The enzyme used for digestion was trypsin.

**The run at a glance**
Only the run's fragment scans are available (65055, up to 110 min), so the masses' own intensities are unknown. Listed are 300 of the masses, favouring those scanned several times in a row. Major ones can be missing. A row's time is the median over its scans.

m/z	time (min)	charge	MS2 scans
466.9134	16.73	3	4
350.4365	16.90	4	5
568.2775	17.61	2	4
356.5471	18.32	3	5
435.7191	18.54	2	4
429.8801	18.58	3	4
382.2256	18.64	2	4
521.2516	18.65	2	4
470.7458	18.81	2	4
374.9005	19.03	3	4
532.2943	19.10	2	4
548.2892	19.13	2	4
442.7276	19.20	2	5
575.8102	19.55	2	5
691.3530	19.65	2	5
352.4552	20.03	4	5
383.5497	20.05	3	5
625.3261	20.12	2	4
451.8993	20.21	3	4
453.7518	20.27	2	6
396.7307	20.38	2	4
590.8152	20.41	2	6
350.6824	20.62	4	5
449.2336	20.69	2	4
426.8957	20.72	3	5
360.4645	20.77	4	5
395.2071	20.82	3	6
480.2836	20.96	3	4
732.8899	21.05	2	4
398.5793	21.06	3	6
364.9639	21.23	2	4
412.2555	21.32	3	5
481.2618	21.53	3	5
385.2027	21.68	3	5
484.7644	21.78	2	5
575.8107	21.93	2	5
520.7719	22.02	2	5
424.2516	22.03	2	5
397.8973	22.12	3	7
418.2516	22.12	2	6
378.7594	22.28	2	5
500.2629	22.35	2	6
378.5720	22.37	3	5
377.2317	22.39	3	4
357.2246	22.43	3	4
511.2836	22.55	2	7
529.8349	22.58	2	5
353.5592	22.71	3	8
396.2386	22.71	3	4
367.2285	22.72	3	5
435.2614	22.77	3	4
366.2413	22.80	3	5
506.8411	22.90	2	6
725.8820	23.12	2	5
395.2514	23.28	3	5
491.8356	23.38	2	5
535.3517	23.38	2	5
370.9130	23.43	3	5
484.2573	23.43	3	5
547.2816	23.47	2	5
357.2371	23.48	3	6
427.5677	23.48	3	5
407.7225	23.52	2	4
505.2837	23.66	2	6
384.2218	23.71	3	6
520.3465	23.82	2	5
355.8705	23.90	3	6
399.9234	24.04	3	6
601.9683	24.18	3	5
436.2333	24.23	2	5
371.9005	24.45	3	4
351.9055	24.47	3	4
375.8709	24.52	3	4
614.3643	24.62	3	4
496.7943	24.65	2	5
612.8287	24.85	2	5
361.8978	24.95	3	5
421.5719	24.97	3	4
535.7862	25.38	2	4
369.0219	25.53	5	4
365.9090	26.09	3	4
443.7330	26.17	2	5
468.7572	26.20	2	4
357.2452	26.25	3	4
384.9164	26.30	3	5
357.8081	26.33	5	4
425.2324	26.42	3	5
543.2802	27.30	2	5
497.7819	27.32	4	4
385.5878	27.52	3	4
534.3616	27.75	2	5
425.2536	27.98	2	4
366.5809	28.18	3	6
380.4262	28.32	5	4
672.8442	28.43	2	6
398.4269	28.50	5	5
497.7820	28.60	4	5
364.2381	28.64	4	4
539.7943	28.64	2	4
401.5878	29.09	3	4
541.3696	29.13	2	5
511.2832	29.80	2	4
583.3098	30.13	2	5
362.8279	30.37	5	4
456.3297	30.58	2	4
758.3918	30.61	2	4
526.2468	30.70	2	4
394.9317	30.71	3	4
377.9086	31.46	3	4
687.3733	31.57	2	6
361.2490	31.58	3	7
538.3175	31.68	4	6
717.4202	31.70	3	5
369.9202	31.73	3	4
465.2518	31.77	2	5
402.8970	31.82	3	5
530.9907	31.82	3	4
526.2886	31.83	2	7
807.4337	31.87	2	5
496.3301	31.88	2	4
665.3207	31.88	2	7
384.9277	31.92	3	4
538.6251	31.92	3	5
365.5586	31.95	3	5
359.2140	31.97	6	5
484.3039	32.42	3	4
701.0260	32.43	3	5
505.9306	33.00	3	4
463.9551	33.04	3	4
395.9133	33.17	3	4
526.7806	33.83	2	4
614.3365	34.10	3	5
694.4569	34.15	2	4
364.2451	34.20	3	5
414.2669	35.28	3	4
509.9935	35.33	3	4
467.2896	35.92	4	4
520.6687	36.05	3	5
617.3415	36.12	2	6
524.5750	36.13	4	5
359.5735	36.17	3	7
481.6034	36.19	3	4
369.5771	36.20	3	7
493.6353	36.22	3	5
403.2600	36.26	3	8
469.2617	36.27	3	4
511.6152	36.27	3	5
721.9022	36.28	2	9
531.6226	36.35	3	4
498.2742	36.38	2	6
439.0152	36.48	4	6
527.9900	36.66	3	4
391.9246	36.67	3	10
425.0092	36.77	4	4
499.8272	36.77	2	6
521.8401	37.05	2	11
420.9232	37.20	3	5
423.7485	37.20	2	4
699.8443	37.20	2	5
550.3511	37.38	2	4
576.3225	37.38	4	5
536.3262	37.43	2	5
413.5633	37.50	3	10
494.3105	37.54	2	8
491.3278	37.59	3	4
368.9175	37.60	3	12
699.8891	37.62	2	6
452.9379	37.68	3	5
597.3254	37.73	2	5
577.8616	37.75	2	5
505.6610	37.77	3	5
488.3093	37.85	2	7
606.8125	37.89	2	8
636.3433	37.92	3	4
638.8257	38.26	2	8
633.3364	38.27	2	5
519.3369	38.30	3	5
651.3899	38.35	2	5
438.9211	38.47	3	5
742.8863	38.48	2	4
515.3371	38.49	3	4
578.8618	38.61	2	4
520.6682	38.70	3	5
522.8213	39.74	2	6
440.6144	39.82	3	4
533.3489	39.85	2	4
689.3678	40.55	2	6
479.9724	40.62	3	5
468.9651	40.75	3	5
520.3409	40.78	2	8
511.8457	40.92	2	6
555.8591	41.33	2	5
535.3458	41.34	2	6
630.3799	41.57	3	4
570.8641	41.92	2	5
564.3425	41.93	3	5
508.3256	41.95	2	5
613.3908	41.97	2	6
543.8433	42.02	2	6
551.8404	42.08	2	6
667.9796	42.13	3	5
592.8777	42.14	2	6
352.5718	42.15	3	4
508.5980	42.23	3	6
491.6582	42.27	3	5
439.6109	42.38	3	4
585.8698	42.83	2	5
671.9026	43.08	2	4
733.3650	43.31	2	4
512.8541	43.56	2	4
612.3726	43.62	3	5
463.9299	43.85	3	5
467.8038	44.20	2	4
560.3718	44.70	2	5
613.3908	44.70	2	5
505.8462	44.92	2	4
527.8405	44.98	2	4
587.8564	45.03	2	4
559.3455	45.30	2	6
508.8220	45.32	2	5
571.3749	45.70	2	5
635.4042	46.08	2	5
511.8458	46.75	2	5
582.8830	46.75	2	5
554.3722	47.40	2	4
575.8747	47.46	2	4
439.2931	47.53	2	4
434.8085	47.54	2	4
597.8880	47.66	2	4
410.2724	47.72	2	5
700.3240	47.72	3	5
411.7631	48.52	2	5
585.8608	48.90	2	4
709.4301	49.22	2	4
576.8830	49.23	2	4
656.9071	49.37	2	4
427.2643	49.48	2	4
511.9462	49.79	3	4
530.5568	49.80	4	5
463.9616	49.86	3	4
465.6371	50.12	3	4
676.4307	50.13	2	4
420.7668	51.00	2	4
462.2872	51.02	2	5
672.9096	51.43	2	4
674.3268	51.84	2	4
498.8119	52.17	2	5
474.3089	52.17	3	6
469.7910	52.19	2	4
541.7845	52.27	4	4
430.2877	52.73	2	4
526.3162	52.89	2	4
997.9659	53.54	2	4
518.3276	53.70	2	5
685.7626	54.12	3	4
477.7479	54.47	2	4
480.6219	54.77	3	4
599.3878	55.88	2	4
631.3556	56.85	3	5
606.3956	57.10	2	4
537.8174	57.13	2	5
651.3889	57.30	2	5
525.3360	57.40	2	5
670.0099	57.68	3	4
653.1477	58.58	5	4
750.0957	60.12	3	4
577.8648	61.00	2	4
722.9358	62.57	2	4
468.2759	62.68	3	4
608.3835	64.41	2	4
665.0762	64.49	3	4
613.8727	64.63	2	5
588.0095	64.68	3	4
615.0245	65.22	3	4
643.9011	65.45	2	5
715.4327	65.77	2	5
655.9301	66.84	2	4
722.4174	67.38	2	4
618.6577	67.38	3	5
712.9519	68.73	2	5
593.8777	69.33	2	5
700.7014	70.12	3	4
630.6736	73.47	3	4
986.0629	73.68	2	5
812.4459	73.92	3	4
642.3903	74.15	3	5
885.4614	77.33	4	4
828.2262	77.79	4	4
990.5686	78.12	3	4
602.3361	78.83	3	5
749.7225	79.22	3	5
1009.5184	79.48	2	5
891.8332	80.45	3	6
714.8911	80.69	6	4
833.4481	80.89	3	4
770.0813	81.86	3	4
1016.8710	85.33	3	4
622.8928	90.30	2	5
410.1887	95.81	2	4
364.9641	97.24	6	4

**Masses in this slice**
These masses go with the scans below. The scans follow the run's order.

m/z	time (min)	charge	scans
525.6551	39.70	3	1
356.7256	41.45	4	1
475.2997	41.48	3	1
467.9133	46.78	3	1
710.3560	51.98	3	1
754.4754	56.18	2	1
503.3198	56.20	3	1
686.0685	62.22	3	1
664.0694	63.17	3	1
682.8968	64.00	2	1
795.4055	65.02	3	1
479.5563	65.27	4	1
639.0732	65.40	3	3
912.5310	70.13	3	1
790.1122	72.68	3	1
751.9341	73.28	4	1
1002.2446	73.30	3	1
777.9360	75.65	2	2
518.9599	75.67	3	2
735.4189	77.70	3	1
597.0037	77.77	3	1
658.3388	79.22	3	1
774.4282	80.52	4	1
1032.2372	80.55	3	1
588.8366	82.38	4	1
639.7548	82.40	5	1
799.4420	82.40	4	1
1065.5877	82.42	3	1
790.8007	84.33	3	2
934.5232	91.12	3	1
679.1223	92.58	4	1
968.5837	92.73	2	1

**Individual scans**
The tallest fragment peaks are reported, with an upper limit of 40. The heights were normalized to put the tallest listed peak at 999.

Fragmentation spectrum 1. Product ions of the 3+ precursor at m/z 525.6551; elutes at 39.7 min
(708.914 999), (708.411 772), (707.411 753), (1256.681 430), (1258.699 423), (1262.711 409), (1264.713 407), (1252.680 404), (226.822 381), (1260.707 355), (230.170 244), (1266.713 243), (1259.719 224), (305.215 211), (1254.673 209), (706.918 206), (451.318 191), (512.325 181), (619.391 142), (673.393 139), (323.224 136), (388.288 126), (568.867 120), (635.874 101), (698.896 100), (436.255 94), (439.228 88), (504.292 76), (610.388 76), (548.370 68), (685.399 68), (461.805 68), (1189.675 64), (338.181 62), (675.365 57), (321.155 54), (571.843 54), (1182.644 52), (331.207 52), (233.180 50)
ID: (+304.21)-QK(+304.21)GTITYR [90%]
Peaks accounted for: 338.181 y2; 439.228 y3; 571.843 y7(2+); 461.805 b3(2+); 512.325 b4(2+); 568.867 b5(2+); 619.391 b6(2+); 321.155 y2-NH3; 610.388 b6-H2O(2+); 305.215 intact tag

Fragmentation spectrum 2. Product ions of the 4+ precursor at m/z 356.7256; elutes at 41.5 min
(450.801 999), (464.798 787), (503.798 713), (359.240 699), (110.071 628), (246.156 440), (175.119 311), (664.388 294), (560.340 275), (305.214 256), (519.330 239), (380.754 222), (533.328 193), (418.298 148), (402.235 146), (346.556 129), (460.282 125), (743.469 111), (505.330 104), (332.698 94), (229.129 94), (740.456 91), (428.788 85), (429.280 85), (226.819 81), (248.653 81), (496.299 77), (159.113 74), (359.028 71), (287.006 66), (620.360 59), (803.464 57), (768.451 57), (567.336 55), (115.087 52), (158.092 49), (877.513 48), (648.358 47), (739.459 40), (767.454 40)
ID: (+304.21)-LSVRPAHLAR [99%]
Peaks accounted for: 175.119 y1; 246.156 y2; 359.240 y3; 496.299 y4; 248.653 y4(2+); 567.336 y5; 664.388 y6; 332.698 y6(2+); 460.282 y8(2+); 503.798 y9(2+); 418.298 b1; 505.330 b2; 380.754 b4(2+); 429.280 b5(2+); 464.798 b6(2+); 533.328 b7(2+); 158.092 y1-NH3; 229.129 y2-NH3; 803.464 y7-NH3; 402.235 y7-NH3(2+); 743.469 b4-NH3; 110.071 imm H; 305.214 intact tag

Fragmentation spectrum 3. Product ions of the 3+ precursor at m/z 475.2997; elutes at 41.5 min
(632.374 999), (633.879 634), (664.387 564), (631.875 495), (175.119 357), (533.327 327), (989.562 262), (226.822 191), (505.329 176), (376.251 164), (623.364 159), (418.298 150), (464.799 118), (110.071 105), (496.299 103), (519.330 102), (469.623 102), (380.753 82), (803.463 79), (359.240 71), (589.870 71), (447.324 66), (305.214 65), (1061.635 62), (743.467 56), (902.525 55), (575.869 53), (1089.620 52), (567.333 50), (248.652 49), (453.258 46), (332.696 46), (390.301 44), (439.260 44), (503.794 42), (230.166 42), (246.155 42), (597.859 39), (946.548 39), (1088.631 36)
Same neutral mass as scan 2, in a different charge state and at about the same time. The peaks in common include that scan's y2, y3, y4, y4(2+), y5, y6, y6(2+) and y9(2+).
ID: (+304.21)-LSVRPAHLAR [99%]
Peaks accounted for: 175.119 y1; 246.155 y2; 359.240 y3; 496.299 y4; 248.652 y4(2+); 567.333 y5; 664.387 y6; 332.696 y6(2+); 503.794 y9(2+); 418.298 b1; 505.329 b2; 380.753 b4(2+); 464.799 b6(2+); 533.327 b7(2+); 589.870 b8(2+); 803.463 y7-NH3; 902.525 y8-NH3; 989.562 y9-NH3; 743.467 b4-NH3; 390.301 a1; 469.623 parent-NH3(3+); 110.071 imm H; 305.214 intact tag

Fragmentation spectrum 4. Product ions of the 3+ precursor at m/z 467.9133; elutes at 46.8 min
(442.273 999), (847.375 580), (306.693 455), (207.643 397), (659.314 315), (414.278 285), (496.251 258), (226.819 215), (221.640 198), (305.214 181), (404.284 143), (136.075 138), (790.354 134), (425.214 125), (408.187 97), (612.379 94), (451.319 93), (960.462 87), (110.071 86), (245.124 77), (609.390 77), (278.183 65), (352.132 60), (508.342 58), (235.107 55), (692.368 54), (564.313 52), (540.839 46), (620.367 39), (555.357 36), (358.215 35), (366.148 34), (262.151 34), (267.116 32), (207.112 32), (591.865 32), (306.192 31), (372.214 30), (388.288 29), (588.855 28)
ID: (+304.21)-HIGMYAYSR [99%]
Peaks accounted for: 262.151 y2; 425.214 y3; 496.251 y4; 659.314 y5; 790.354 y6; 847.375 y7; 960.462 y8; 442.273 b1; 221.640 b1(2+); 555.357 b2; 278.183 b2(2+); 612.379 b3; 306.693 b3(2+); 372.214 b4(2+); 245.124 y2-NH3; 408.187 y3-NH3; 414.278 a1; 207.112 internal-YA-CO; 235.107 internal-YA; 352.132 internal-GMY; 366.148 internal-MYA; 110.071 imm H; 136.075 imm Y; 305.214 intact tag

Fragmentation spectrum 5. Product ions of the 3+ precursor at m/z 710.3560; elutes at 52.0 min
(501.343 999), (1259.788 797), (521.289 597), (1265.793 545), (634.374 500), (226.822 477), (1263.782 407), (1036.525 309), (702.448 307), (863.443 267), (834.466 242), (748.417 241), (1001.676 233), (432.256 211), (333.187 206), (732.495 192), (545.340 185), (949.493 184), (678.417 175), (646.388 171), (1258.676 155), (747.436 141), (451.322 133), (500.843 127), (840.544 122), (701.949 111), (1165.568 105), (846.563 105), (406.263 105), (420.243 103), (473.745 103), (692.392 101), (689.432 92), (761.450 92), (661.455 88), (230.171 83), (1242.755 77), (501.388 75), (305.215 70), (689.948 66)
ID: (+304.21)-TDLNDTESDSTTLVASR [99%]
Peaks accounted for: 333.187 y3; 432.256 y4; 545.340 y5; 646.388 y6; 747.436 y7; 834.466 y8; 949.493 y9; 1036.525 y10; 1165.568 y11; 406.263 b1; 521.289 b2; 634.374 b3; 748.417 b4; 863.443 b5; 305.215 intact tag

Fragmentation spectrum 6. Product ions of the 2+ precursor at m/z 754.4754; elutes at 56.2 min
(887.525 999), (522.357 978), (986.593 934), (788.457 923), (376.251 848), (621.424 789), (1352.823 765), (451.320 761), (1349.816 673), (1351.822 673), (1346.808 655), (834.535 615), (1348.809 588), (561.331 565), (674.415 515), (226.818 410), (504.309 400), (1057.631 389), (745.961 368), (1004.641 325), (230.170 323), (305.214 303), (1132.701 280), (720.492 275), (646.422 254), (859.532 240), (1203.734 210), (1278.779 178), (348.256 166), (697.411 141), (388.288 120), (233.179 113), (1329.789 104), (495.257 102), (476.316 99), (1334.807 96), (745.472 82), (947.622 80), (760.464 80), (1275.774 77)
ID: (+304.21)-AQGINVVAK(+304.21) [99%]
Peaks accounted for: 451.320 y1; 522.357 y2; 621.424 y3; 720.492 y4; 834.535 y5; 947.622 y6; 1004.641 y7; 1132.701 y8; 376.251 b1; 504.309 b2; 561.331 b3; 674.415 b4; 788.457 b5; 887.525 b6; 986.593 b7; 1057.631 b8; 348.256 a1; 476.316 a2; 646.422 a4; 760.464 a5; 859.532 a6; 745.472 parent-H2O(2+); 745.961 parent-NH3(2+); 305.214 intact tag

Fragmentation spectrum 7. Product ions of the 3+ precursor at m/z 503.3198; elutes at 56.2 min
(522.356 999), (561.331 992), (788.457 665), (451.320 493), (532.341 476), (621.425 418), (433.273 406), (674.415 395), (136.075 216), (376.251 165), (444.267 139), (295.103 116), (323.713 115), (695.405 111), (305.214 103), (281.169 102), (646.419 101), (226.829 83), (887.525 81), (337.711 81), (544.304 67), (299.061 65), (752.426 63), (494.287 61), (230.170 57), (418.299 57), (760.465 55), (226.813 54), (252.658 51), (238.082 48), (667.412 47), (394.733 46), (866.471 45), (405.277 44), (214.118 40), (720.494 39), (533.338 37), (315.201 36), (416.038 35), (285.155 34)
The same neutral mass as scan 6, in a different charge state and at about the same time. Recurring here: scan 6's b3, b4, b5, b6, y1, y2, y3 and y4.
ID: (+304.21)-AQGINVVAK(+304.21) [99%]
Peaks accounted for: 451.320 y1; 522.356 y2; 621.425 y3; 720.494 y4; 376.251 b1; 561.331 b3; 674.415 b4; 788.457 b5; 887.525 b6; 544.304 b3-NH3; 533.338 a3; 646.419 a4; 760.465 a5; 214.118 internal-NV; 285.155 internal-GIN; 305.214 intact tag

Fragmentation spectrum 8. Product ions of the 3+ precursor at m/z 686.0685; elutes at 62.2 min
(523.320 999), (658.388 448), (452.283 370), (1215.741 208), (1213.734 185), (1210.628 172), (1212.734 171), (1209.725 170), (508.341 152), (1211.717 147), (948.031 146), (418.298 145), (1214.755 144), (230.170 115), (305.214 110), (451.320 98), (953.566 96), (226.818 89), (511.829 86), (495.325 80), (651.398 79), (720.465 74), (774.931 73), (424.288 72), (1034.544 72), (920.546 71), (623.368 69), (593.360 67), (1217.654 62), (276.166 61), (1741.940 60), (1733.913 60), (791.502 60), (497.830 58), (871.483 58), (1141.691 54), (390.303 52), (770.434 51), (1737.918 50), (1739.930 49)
ID: (+304.21)-DK(+304.21)GIYTFDGK(+304.21) [90%]
Peaks accounted for: 451.320 y1; 508.341 y2; 623.368 y3; 770.434 y4; 871.483 y5; 1034.544 y6; 511.829 b4(2+); 593.360 b5(2+); 774.931 b8(2+); 305.214 intact tag

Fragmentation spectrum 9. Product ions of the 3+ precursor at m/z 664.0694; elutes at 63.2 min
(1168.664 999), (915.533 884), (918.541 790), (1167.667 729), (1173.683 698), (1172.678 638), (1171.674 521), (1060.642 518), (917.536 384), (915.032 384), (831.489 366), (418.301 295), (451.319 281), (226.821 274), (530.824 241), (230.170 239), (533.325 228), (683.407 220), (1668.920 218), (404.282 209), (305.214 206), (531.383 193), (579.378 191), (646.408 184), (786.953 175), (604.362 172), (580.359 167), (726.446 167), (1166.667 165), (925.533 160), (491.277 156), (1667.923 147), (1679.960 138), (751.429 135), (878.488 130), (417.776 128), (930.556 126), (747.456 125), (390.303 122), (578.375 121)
ID: (+304.21)-IINGEVPEGLK(+304.21)GR [90%]
Peaks accounted for: 417.776 y5(2+); 1060.642 y7; 530.824 y7(2+); 580.359 y8(2+); 786.953 y12(2+); 418.301 b1; 531.383 b2; 831.489 b5; 930.556 b6; 390.303 a1; 305.214 intact tag

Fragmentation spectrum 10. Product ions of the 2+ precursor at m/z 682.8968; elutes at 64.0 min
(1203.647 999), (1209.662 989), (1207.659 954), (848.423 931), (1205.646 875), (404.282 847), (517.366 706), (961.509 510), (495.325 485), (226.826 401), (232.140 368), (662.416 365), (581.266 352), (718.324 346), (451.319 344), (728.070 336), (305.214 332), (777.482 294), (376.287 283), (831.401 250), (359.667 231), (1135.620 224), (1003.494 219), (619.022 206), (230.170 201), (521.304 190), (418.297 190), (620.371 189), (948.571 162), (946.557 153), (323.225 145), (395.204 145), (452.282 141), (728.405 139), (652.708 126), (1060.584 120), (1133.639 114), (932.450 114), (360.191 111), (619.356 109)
ID: (+304.21)-VIPYVAGEGR [90%]
Peaks accounted for: 232.140 y2; 848.423 y8; 961.509 y9; 404.282 b1; 517.366 b2; 777.482 b4; 831.401 y8-NH3; 376.287 a1; 360.191 internal-PYV; 305.214 intact tag

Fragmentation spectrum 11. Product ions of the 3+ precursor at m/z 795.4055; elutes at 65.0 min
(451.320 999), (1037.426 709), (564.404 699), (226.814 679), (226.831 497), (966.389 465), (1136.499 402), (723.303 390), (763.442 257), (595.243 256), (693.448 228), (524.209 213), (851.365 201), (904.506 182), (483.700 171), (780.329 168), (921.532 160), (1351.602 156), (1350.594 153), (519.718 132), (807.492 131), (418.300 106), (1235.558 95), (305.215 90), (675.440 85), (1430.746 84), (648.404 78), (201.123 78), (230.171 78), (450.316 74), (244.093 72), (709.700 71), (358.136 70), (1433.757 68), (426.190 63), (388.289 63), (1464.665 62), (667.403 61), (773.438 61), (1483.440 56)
ID: (+42.01)-SEQHAQGADAVVDLNNELK(+304.21) [99%]
Peaks accounted for: 451.320 y1; 564.404 y2; 693.448 y3; 807.492 y4; 921.532 y5; 524.209 b4; 595.243 b5; 723.303 b6; 780.329 b7; 851.365 b8; 426.190 b8(2+); 966.389 b9; 483.700 b9(2+); 1037.426 b10; 1136.499 b11; 1235.558 b12; 1350.594 b13; 675.440 y3-H2O; 904.506 y5-NH3; 244.093 internal-NE; 358.136 internal-NNE; 305.215 intact tag; 1351.602 b13 13C

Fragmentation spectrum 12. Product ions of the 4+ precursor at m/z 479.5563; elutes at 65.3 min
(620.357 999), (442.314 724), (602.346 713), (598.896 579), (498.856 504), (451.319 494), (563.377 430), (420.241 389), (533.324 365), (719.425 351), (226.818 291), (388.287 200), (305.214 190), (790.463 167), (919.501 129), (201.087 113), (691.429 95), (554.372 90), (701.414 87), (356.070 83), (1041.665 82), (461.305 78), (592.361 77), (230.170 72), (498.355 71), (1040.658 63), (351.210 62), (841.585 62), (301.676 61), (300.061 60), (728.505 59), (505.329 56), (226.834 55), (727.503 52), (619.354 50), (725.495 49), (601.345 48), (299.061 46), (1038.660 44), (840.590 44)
ID: (+304.21)-DLSVAELK(+304.21)K(+304.21) [99%]
Peaks accounted for: 451.319 y1; 442.314 y2(2+); 498.856 y3(2+); 563.377 y4(2+); 598.896 y5(2+); 420.241 b1; 533.324 b2; 620.357 b3; 719.425 b4; 790.463 b5; 919.501 b6; 554.372 y4-H2O(2+); 602.346 b3-H2O; 701.414 b4-H2O; 505.329 a2; 592.361 a3; 691.429 a4; 201.087 internal-AE; 305.214 intact tag

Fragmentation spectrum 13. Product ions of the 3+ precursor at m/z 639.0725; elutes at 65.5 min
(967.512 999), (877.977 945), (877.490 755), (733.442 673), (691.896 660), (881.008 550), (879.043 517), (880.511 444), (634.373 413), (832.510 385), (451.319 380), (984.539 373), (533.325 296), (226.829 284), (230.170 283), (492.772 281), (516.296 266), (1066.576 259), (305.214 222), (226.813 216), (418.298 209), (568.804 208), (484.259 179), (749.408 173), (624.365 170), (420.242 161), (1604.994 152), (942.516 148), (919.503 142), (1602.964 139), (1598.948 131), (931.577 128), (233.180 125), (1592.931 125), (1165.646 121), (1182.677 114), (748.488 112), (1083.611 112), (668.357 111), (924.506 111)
Same neutral mass as scan 12, at another charge and at about the same time. Recurring here: that scan's b1, b2, b6 and y1.
ID: (+304.21)-DLSVAELK(+304.21)K(+304.21) [90%]
Peaks accounted for: 451.319 y1; 748.488 y8(2+); 420.242 b1; 533.325 b2; 919.503 b6; 305.214 intact tag
Probable second peptide in the scan: (+304.21)-LDTVVVPTNRPMIR/3 at m/z 639.04, with 516.296 y4; 634.373 b3; 733.442 b4; 832.510 b5; 931.577 b6; 984.539 y8; 1083.611 y9; 1182.677 y10

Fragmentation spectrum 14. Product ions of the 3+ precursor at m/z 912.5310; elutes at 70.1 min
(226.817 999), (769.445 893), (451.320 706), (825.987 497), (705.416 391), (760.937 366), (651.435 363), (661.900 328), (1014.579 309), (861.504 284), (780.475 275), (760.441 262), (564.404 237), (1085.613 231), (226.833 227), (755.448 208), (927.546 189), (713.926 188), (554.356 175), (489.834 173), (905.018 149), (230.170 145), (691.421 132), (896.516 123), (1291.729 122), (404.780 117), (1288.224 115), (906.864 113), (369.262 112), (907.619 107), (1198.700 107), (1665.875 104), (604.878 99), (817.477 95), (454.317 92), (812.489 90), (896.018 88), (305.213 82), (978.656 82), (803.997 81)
ID: (+304.21)-K(+304.21)AVAETNSQLASFESIK(+304.21) [99%]
Peaks accounted for: 451.320 y1; 564.404 y2; 651.435 y3; 780.475 y4; 927.546 y5; 1014.579 y6; 1085.613 y7; 1198.700 y8; 369.262 b1(2+); 404.780 b2(2+); 907.619 b3; 454.317 b3(2+); 978.656 b4; 489.834 b4(2+); 554.356 b5(2+); 604.878 b6(2+); 661.900 b7(2+); 705.416 b8(2+); 769.445 b9(2+); 825.987 b10(2+); 861.504 b11(2+); 905.018 b12(2+); 760.441 b9-H2O(2+); 760.937 b9-NH3(2+); 817.477 b10-NH3(2+); 896.018 b12-H2O(2+); 896.516 b12-NH3(2+); 305.213 intact tag

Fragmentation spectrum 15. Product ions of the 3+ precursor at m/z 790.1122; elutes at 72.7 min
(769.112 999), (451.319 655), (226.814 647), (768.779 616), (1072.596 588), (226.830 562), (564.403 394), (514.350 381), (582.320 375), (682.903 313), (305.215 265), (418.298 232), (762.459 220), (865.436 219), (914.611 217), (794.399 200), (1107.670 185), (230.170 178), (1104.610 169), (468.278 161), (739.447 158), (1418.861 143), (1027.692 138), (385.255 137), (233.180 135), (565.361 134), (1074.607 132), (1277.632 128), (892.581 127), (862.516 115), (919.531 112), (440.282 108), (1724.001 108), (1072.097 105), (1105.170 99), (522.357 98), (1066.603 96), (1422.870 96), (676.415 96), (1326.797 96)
ID: (+304.21)-YNPDALM(+15.99)TDLPK(+304.21)PLR [99%]
Peaks accounted for: 385.255 y3; 914.611 y5; 1027.692 y6; 514.350 y6(2+); 468.278 b1; 582.320 b2; 794.399 b4; 865.436 b5; 1326.797 y9-CH4SO; 1277.632 b9-CH4SO; 440.282 a1; 768.779 parent-CH4SO(3+); 305.215 intact tag; 769.112 parent-CH4SO(3+) 13C

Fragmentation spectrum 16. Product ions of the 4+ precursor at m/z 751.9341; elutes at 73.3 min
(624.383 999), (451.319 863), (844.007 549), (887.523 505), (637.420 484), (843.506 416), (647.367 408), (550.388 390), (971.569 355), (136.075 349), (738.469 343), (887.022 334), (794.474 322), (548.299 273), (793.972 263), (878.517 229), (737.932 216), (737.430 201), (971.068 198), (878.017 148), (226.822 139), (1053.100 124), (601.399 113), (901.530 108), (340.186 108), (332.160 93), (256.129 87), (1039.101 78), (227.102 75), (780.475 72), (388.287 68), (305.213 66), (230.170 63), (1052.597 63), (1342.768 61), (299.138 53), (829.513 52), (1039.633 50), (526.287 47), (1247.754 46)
ID: (+304.21)-NEVPAK(+304.21)PELVSPAYYTSVK(+304.21) [99%]
Peaks accounted for: 451.319 y1; 550.388 y2; 637.420 y3; 738.469 y4; 901.530 y5; 548.299 b2; 647.367 b3; 1247.754 b6; 624.383 b6(2+); 737.430 b8(2+); 793.972 b9(2+); 843.506 b10(2+); 887.022 b11(2+); 971.068 b13(2+); 1052.597 b14(2+); 878.017 b11-H2O(2+); 878.517 b11-NH3(2+); 227.102 internal-PE; 256.129 internal-SPA; 332.160 internal-PAY; 340.186 internal-PEL; 526.287 internal-PELVS; 601.399 internal-PAK(+304.21); 136.075 imm Y; 305.213 intact tag; 737.932 b8(2+) 13C; 794.474 b9(2+) 13C; 844.007 b10(2+) 13C; 887.523 b11(2+) 13C; 971.569 b13(2+) 13C; 1053.100 b14(2+) 13C

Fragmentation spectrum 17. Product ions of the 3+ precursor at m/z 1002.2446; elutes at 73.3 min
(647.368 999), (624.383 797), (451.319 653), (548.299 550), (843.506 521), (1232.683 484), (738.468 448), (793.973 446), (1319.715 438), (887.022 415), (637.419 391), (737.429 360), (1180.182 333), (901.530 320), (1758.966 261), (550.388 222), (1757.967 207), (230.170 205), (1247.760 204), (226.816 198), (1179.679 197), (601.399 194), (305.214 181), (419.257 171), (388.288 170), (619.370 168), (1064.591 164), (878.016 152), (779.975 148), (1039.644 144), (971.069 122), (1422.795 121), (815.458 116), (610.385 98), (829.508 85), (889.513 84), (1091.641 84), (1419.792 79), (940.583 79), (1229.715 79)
The same neutral mass as scan 16, in a different charge state and at about the same time. The peaks in common include scan 16's b10(2+), b11(2+), b13(2+), y1, y2, y3, y4 and y5.
ID: (+304.21)-NEVPAK(+304.21)PELVSPAYYTSVK(+304.21) [99%]
Peaks accounted for: 451.319 y1; 550.388 y2; 637.419 y3; 738.468 y4; 901.530 y5; 1064.591 y6; 1232.683 y8; 1319.715 y9; 1757.967 y13; 1179.679 y16(2+); 419.257 b1; 548.299 b2; 647.368 b3; 815.458 b5; 1247.760 b6; 624.383 b6(2+); 737.429 b8(2+); 793.973 b9(2+); 843.506 b10(2+); 887.022 b11(2+); 971.069 b13(2+); 878.016 b11-H2O(2+); 619.370 a3; 601.399 internal-PAK(+304.21); 940.583 internal-PAK(+304.21)PEL; 305.214 intact tag; 1180.182 y16(2+) 13C; 1758.966 y13 13C

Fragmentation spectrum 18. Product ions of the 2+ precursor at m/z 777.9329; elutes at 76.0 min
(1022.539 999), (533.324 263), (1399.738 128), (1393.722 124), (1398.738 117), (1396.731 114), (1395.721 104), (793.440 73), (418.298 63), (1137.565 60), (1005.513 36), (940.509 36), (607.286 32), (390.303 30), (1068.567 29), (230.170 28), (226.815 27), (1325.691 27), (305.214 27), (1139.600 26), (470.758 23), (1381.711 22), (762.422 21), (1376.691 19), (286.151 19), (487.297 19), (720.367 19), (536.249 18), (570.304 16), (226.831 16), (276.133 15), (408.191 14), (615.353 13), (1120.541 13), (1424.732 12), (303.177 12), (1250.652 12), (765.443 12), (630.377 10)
ID: (+304.21)-LDPYFQALQR [99%]
Peaks accounted for: 303.177 y2; 487.297 y4; 615.353 y5; 762.422 y6; 1022.539 y8; 1137.565 y9; 418.298 b1; 533.324 b2; 630.377 b3; 793.440 b4; 940.509 b5; 1068.567 b6; 1139.600 b7; 286.151 y2-NH3; 1005.513 y8-NH3; 1120.541 y9-NH3; 390.303 a1; 765.443 a4; 276.133 internal-FQ; 408.191 internal-PYF; 536.249 internal-PYFQ; 607.286 internal-PYFQA; 720.367 internal-PYFQAL; 305.214 intact tag

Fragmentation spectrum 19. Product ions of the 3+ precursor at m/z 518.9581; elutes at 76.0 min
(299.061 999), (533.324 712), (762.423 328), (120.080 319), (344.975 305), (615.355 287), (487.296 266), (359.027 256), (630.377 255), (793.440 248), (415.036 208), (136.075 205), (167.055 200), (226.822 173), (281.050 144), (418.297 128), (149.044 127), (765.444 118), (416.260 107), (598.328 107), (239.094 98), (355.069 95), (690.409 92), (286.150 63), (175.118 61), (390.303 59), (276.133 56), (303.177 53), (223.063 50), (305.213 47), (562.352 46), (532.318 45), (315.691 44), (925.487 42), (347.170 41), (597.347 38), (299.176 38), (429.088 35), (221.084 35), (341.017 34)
Same neutral mass as scan 18, in a different charge state and at about the same time. The peaks in common include that scan's b1, b2, b3, b4, y2, y4, y5 and y6.
ID: (+304.21)-LDPYFQALQR [99%]
Peaks accounted for: 175.118 y1; 303.177 y2; 416.260 y3; 487.296 y4; 615.355 y5; 762.423 y6; 925.487 y7; 418.297 b1; 533.324 b2; 630.377 b3; 793.440 b4; 286.150 y2-NH3; 598.328 y5-NH3; 390.303 a1; 765.444 a4; 276.133 internal-FQ; 347.170 internal-FQA; 120.080 imm F; 136.075 imm Y; 305.213 intact tag

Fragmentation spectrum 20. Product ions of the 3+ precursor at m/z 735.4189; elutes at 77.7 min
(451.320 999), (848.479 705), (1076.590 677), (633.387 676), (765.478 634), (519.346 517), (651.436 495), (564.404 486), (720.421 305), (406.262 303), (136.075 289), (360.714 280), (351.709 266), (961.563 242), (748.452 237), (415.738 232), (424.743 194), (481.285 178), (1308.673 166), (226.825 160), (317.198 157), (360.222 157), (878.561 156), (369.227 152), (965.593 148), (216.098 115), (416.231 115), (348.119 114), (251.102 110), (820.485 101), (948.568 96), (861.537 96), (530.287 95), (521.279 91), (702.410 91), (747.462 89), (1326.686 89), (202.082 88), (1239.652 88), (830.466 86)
ID: (+304.21)-TINSQLDYSLNSLK(+304.21) [99%]
Peaks accounted for: 451.320 y1; 564.404 y2; 651.436 y3; 765.478 y4; 878.561 y5; 965.593 y6; 406.262 b1; 519.346 b2; 633.387 b3; 720.421 b4; 848.479 b5; 961.563 b6; 1076.590 b7; 1239.652 b8; 1326.686 b9; 747.462 y4-H2O; 748.452 y4-NH3; 861.537 y5-NH3; 948.568 y6-NH3; 702.410 b4-H2O; 830.466 b5-H2O; 1308.673 b9-H2O; 820.485 a5; 202.082 internal-NS; 216.098 internal-SQ; 251.102 internal-YS; 136.075 imm Y

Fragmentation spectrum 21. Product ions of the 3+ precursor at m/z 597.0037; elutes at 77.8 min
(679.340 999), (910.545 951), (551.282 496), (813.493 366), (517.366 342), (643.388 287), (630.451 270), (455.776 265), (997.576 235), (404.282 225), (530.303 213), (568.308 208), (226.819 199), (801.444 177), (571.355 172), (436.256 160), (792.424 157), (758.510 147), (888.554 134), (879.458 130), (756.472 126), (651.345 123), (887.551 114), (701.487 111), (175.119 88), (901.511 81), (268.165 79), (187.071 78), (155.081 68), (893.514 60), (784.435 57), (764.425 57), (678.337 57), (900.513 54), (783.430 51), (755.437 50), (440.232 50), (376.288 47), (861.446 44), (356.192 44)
ID: (+304.21)-MDQISPGLLNQIR [99%]
Peaks accounted for: 175.119 y1; 530.303 y4; 643.388 y5; 756.472 y6; 813.493 y7; 910.545 y8; 455.776 y8(2+); 997.576 y9; 436.256 b1; 551.282 b2; 679.340 b3; 792.424 b4; 879.458 b5; 893.514 y8-NH3; 861.446 b5-H2O; 651.345 a3; 764.425 a4; 155.081 internal-PG; 268.165 internal-PGL; 356.192 internal-LNQ

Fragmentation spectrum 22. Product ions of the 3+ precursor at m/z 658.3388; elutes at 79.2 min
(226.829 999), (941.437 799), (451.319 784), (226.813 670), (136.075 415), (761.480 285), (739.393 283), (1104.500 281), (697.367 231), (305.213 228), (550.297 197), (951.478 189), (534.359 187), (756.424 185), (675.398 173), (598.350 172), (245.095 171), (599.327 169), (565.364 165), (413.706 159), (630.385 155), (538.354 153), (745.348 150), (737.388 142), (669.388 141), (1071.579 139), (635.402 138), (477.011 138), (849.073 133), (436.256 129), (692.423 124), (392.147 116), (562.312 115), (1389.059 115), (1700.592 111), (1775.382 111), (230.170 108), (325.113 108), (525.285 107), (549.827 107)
ID: (+304.21)-MNFEDYLSAM(+15.99)K(+304.21) [99%]
Peaks accounted for: 451.319 y1; 598.350 y2; 669.388 y3; 756.424 y4; 436.256 b1; 550.297 b2; 697.367 b3; 941.437 b5; 1104.500 b6; 534.359 y2-CH4SO; 692.423 y4-CH4SO; 739.393 y4-NH3; 392.147 internal-FED; 136.075 imm Y; 305.213 intact tag

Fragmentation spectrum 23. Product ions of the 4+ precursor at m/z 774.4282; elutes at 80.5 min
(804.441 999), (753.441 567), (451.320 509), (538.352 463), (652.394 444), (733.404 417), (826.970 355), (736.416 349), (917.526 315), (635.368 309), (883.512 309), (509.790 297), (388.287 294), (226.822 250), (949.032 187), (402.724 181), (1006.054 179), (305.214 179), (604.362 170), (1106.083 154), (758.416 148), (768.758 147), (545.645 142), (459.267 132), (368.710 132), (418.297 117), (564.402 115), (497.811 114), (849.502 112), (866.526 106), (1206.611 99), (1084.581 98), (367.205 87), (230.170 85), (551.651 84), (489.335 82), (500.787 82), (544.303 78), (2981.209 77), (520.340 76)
ID: (+304.21)-IADEAITSDK(+304.21)LMNMSITNSK(+304.21) [99%]
Peaks accounted for: 451.320 y1; 538.352 y2; 652.394 y3; 753.441 y4; 866.526 y5; 418.297 b1; 489.335 b2; 604.362 b3; 733.404 b4; 804.441 b5; 917.526 b6; 826.970 b10(2+); 883.512 b11(2+); 949.032 b12(2+); 1006.054 b13(2+); 520.340 y2-H2O; 635.368 y3-NH3; 736.416 y4-NH3; 368.710 y4-NH3(2+); 849.502 y5-NH3; 1106.083 b15-H2O(2+); 305.214 intact tag

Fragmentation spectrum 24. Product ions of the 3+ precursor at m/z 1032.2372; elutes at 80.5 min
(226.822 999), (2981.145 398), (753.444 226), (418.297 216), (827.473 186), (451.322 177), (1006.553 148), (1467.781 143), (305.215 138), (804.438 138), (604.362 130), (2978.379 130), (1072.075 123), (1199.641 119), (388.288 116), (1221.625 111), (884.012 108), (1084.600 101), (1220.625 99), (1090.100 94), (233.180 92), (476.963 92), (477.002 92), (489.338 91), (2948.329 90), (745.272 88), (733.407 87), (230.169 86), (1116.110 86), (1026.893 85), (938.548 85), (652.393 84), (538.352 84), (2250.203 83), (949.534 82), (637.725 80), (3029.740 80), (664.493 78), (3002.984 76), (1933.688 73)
Same neutral mass as scan 23, in a different charge state and at about the same time. The peaks in common include scan 23's b2, b3, b4, b5, y1, y2, y3 and y4.
ID: (+304.21)-IADEAITSDK(+304.21)LMNMSITNSK(+304.21) [99%]
Peaks accounted for: 451.322 y1; 538.352 y2; 652.393 y3; 753.444 y4; 1084.600 y7; 418.297 b1; 489.338 b2; 604.362 b3; 733.407 b4; 804.438 b5; 1220.625 b9; 305.215 intact tag; 1221.625 b9 13C

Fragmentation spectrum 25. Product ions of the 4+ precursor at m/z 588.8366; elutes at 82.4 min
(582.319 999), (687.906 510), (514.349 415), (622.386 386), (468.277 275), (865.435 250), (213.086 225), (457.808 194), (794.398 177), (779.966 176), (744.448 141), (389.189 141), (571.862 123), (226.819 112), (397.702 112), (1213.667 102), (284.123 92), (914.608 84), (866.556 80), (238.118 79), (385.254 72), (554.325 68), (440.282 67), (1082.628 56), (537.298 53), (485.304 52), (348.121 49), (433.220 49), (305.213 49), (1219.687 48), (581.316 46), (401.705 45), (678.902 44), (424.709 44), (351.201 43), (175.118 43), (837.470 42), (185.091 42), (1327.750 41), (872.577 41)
Against scan 15, this peptide measures about 16.00 Da lighter. Shared peaks include scan 15's b1, b2, b4, b5, y3, y5 and y6(2+).
ID: (+304.21)-YNPDALMTDLPK(+304.21)PLR [99%]
Peaks accounted for: 175.118 y1; 385.254 y3; 914.608 y5; 457.808 y5(2+); 514.349 y6(2+); 571.862 y7(2+); 622.386 y8(2+); 687.906 y9(2+); 744.448 y10(2+); 779.966 y11(2+); 468.277 b1; 582.319 b2; 794.398 b4; 865.435 b5; 678.902 y9-H2O(2+); 440.282 a1; 554.325 a2; 185.091 internal-PD-CO; 213.086 internal-PD; 284.123 internal-PDA; 348.121 internal-MTD; 305.213 intact tag

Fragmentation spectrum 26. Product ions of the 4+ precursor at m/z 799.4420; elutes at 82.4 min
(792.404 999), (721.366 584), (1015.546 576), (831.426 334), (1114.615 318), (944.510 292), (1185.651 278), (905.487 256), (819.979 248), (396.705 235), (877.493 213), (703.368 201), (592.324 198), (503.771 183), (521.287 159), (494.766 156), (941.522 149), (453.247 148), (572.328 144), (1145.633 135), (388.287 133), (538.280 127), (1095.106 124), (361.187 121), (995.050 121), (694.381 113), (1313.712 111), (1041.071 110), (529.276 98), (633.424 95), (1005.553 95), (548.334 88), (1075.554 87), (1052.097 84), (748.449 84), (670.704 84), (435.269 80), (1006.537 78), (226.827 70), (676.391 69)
ID: (+304.21)-TDAEALTSLK(+304.21)DQQAVAIQMHFLR [99%]
Peaks accounted for: 435.269 y3; 572.328 y4; 703.368 y5; 831.426 y6; 944.510 y7; 1015.546 y8; 1114.615 y9; 1185.651 y10; 1313.712 y11; 995.050 y14(2+); 1095.106 y16(2+); 1145.633 y17(2+); 521.287 b2; 592.324 b3; 721.366 b4; 792.404 b5; 905.487 b6; 1006.537 b7; 819.979 b10(2+); 877.493 b11(2+); 941.522 b12(2+); 1005.553 b13(2+); 1041.071 b14(2+); 1075.554 b8-H2O; 548.334 internal-K(+304.21)D; 633.424 internal-SLK(+304.21); 676.391 internal-K(+304.21)DQ; 748.449 internal-SLK(+304.21)D

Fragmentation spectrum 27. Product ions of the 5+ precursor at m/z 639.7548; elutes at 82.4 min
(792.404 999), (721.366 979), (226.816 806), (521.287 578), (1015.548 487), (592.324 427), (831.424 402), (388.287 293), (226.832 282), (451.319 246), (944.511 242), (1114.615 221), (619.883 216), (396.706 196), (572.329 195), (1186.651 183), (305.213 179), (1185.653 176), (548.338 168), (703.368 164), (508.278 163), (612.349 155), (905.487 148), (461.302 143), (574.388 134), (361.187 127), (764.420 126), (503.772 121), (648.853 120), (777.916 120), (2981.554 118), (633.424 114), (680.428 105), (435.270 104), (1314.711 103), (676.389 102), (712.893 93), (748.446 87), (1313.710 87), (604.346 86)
The same neutral mass as scan 26, in a different charge state and at about the same time. Recurring here: that scan's y4, y5, y6, y7, y8, y9, y10 and y11.
ID: (+304.21)-TDAEALTSLK(+304.21)DQQAVAIQMHFLR [99%]
Peaks accounted for: 435.270 y3; 572.329 y4; 703.368 y5; 831.424 y6; 944.511 y7; 1015.548 y8; 508.278 y8(2+); 1114.615 y9; 1185.653 y10; 1313.710 y11; 521.287 b2; 592.324 b3; 721.366 b4; 792.404 b5; 905.487 b6; 548.338 internal-K(+304.21)D; 633.424 internal-SLK(+304.21); 676.389 internal-K(+304.21)DQ; 748.446 internal-SLK(+304.21)D; 305.213 intact tag; 1186.651 y10 13C; 1314.711 y11 13C

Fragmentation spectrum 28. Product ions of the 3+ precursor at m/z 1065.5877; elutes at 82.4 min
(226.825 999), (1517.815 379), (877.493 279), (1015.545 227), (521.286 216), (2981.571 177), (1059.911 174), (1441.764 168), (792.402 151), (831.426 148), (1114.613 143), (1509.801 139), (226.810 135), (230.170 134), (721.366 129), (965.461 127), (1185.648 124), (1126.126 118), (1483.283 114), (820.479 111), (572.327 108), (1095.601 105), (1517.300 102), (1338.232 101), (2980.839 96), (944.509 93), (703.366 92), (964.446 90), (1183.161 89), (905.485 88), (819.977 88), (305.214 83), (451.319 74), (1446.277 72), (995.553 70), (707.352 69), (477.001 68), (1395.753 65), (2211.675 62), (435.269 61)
Same neutral mass as scan 26, in a different charge state and at about the same time. The peaks in common include scan 26's y3, y4, y5, y6, y7, y8, y9 and y10.
ID: (+304.21)-TDAEALTSLK(+304.21)DQQAVAIQMHFLR [99%]
Peaks accounted for: 435.269 y3; 572.327 y4; 703.366 y5; 831.426 y6; 944.509 y7; 1015.545 y8; 1114.613 y9; 1185.648 y10; 1441.764 y12; 521.286 b2; 721.366 b4; 792.402 b5; 905.485 b6; 819.977 b10(2+); 877.493 b11(2+); 1126.126 b16(2+); 1059.911 parent-NH3(3+); 305.214 intact tag; 820.479 b10(2+) 13C

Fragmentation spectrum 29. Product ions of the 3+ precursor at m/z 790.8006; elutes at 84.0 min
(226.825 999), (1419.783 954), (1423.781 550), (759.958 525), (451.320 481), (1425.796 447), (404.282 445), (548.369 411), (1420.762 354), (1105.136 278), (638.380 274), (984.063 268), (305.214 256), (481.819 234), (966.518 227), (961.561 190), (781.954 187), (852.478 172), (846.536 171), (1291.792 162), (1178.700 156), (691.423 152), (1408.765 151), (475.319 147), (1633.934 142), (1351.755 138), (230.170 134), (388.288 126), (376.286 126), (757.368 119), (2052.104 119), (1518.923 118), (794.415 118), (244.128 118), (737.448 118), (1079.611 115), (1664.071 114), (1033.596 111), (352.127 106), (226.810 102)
ID: (+304.21)-VAYVDGGILTDLK(+304.21)IER [99%]
Peaks accounted for: 481.819 y5(2+); 1178.700 y7; 1291.792 y8; 1518.923 y11; 759.958 y11(2+); 1633.934 y12; 984.063 y15(2+); 404.282 b1; 475.319 b2; 638.380 b3; 737.448 b4; 852.478 b5; 966.518 b7; 1079.611 b8; 1408.765 b11; 376.286 a1; 305.214 intact tag

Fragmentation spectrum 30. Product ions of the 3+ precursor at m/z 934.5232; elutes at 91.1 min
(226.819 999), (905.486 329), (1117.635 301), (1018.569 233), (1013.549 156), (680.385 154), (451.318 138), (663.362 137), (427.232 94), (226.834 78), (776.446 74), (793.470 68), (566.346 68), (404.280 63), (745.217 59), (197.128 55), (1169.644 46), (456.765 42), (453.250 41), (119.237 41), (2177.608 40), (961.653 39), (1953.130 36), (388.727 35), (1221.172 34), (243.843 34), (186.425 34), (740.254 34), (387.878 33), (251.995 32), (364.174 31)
ID: (+304.21)-VSGDIELVPVFTAGVGYLNDK(+304.21) [99%]
Peaks accounted for: 451.318 y1; 566.346 y2; 680.385 y3; 793.470 y4; 1013.549 y6; 1169.644 y8; 404.280 b1; 663.362 b4; 776.446 b5; 905.486 b6; 1018.569 b7; 1117.635 b8; 388.727 y4-NH3(2+); 197.128 internal-VP

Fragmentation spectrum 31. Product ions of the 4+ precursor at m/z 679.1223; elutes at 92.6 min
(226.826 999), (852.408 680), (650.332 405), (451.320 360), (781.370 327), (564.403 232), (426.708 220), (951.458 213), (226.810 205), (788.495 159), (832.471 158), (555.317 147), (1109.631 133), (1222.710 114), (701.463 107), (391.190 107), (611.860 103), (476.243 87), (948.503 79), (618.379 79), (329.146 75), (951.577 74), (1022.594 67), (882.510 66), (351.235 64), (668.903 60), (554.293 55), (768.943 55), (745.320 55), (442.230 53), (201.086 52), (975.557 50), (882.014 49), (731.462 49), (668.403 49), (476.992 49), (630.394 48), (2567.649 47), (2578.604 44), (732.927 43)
ID: (+304.21)-SEEMAVVGAAEIISAYSHLK(+304.21) [99%]
Peaks accounted for: 451.320 y1; 564.403 y2; 701.463 y3; 351.235 y3(2+); 788.495 y4; 1022.594 y6; 1109.631 y7; 555.317 y7(2+); 1222.710 y8; 611.860 y8(2+); 668.403 y9(2+); 732.927 y10(2+); 832.471 y13(2+); 650.332 b3; 781.370 b4; 852.408 b5; 201.086 internal-AE; 329.146 internal-GAAE; 668.903 y9(2+) 13C

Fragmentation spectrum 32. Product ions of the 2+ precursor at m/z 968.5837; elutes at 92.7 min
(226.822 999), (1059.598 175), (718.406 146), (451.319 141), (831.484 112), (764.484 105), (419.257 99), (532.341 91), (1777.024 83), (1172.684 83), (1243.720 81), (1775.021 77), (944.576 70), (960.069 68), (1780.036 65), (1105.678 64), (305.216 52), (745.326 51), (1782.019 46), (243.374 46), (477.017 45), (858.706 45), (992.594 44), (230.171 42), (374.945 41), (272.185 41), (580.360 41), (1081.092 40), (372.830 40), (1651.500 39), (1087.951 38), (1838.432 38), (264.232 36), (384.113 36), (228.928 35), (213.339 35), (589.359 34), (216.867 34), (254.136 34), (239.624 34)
ID: (+304.21)-NIGEIIDIALEK(+304.21) [99%]
Peaks accounted for: 451.319 y1; 580.360 y2; 764.484 y4; 992.594 y6; 1105.678 y7; 419.257 b1; 532.341 b2; 589.359 b3; 718.406 b4; 831.484 b5; 944.576 b6; 1059.598 b7; 1172.684 b8; 1243.720 b9; 960.069 parent-NH3(2+); 305.216 intact tag

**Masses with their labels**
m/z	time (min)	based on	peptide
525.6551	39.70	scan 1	(+304.21)-QK(+304.21)GTITYR
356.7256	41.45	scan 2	(+304.21)-LSVRPAHLAR
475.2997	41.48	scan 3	(+304.21)-LSVRPAHLAR
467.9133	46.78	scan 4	(+304.21)-HIGMYAYSR
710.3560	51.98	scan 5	(+304.21)-TDLNDTESDSTTLVASR
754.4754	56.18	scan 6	(+304.21)-AQGINVVAK(+304.21)
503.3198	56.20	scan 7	(+304.21)-AQGINVVAK(+304.21)
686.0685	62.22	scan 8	(+304.21)-DK(+304.21)GIYTFDGK(+304.21)
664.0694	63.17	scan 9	(+304.21)-IINGEVPEGLK(+304.21)GR
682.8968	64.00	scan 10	(+304.21)-VIPYVAGEGR
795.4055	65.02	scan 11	(+42.01)-SEQHAQGADAVVDLNNELK(+304.21)
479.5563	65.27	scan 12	(+304.21)-DLSVAELK(+304.21)K(+304.21)
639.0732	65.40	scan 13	(+304.21)-DLSVAELK(+304.21)K(+304.21)
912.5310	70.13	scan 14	(+304.21)-K(+304.21)AVAETNSQLASFESIK(+304.21)
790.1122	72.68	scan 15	(+304.21)-YNPDALM(+15.99)TDLPK(+304.21)PLR
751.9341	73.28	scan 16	(+304.21)-NEVPAK(+304.21)PELVSPAYYTSVK(+304.21)
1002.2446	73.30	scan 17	(+304.21)-NEVPAK(+304.21)PELVSPAYYTSVK(+304.21)
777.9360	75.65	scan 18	(+304.21)-LDPYFQALQR
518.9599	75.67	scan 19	(+304.21)-LDPYFQALQR
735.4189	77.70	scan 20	(+304.21)-TINSQLDYSLNSLK(+304.21)
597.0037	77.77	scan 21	(+304.21)-MDQISPGLLNQIR
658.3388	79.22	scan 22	(+304.21)-MNFEDYLSAM(+15.99)K(+304.21)
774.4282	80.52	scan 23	(+304.21)-IADEAITSDK(+304.21)LMNMSITNSK(+304.21)
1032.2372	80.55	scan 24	(+304.21)-IADEAITSDK(+304.21)LMNMSITNSK(+304.21)
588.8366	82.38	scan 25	(+304.21)-YNPDALMTDLPK(+304.21)PLR
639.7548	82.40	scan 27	(+304.21)-TDAEALTSLK(+304.21)DQQAVAIQMHFLR
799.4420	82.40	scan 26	(+304.21)-TDAEALTSLK(+304.21)DQQAVAIQMHFLR
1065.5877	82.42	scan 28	(+304.21)-TDAEALTSLK(+304.21)DQQAVAIQMHFLR
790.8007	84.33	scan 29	(+304.21)-VAYVDGGILTDLK(+304.21)IER
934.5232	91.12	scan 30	(+304.21)-VSGDIELVPVFTAGVGYLNDK(+304.21)
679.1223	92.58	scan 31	(+304.21)-SEEMAVVGAAEIISAYSHLK(+304.21)
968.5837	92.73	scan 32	(+304.21)-NIGEIIDIALEK(+304.21)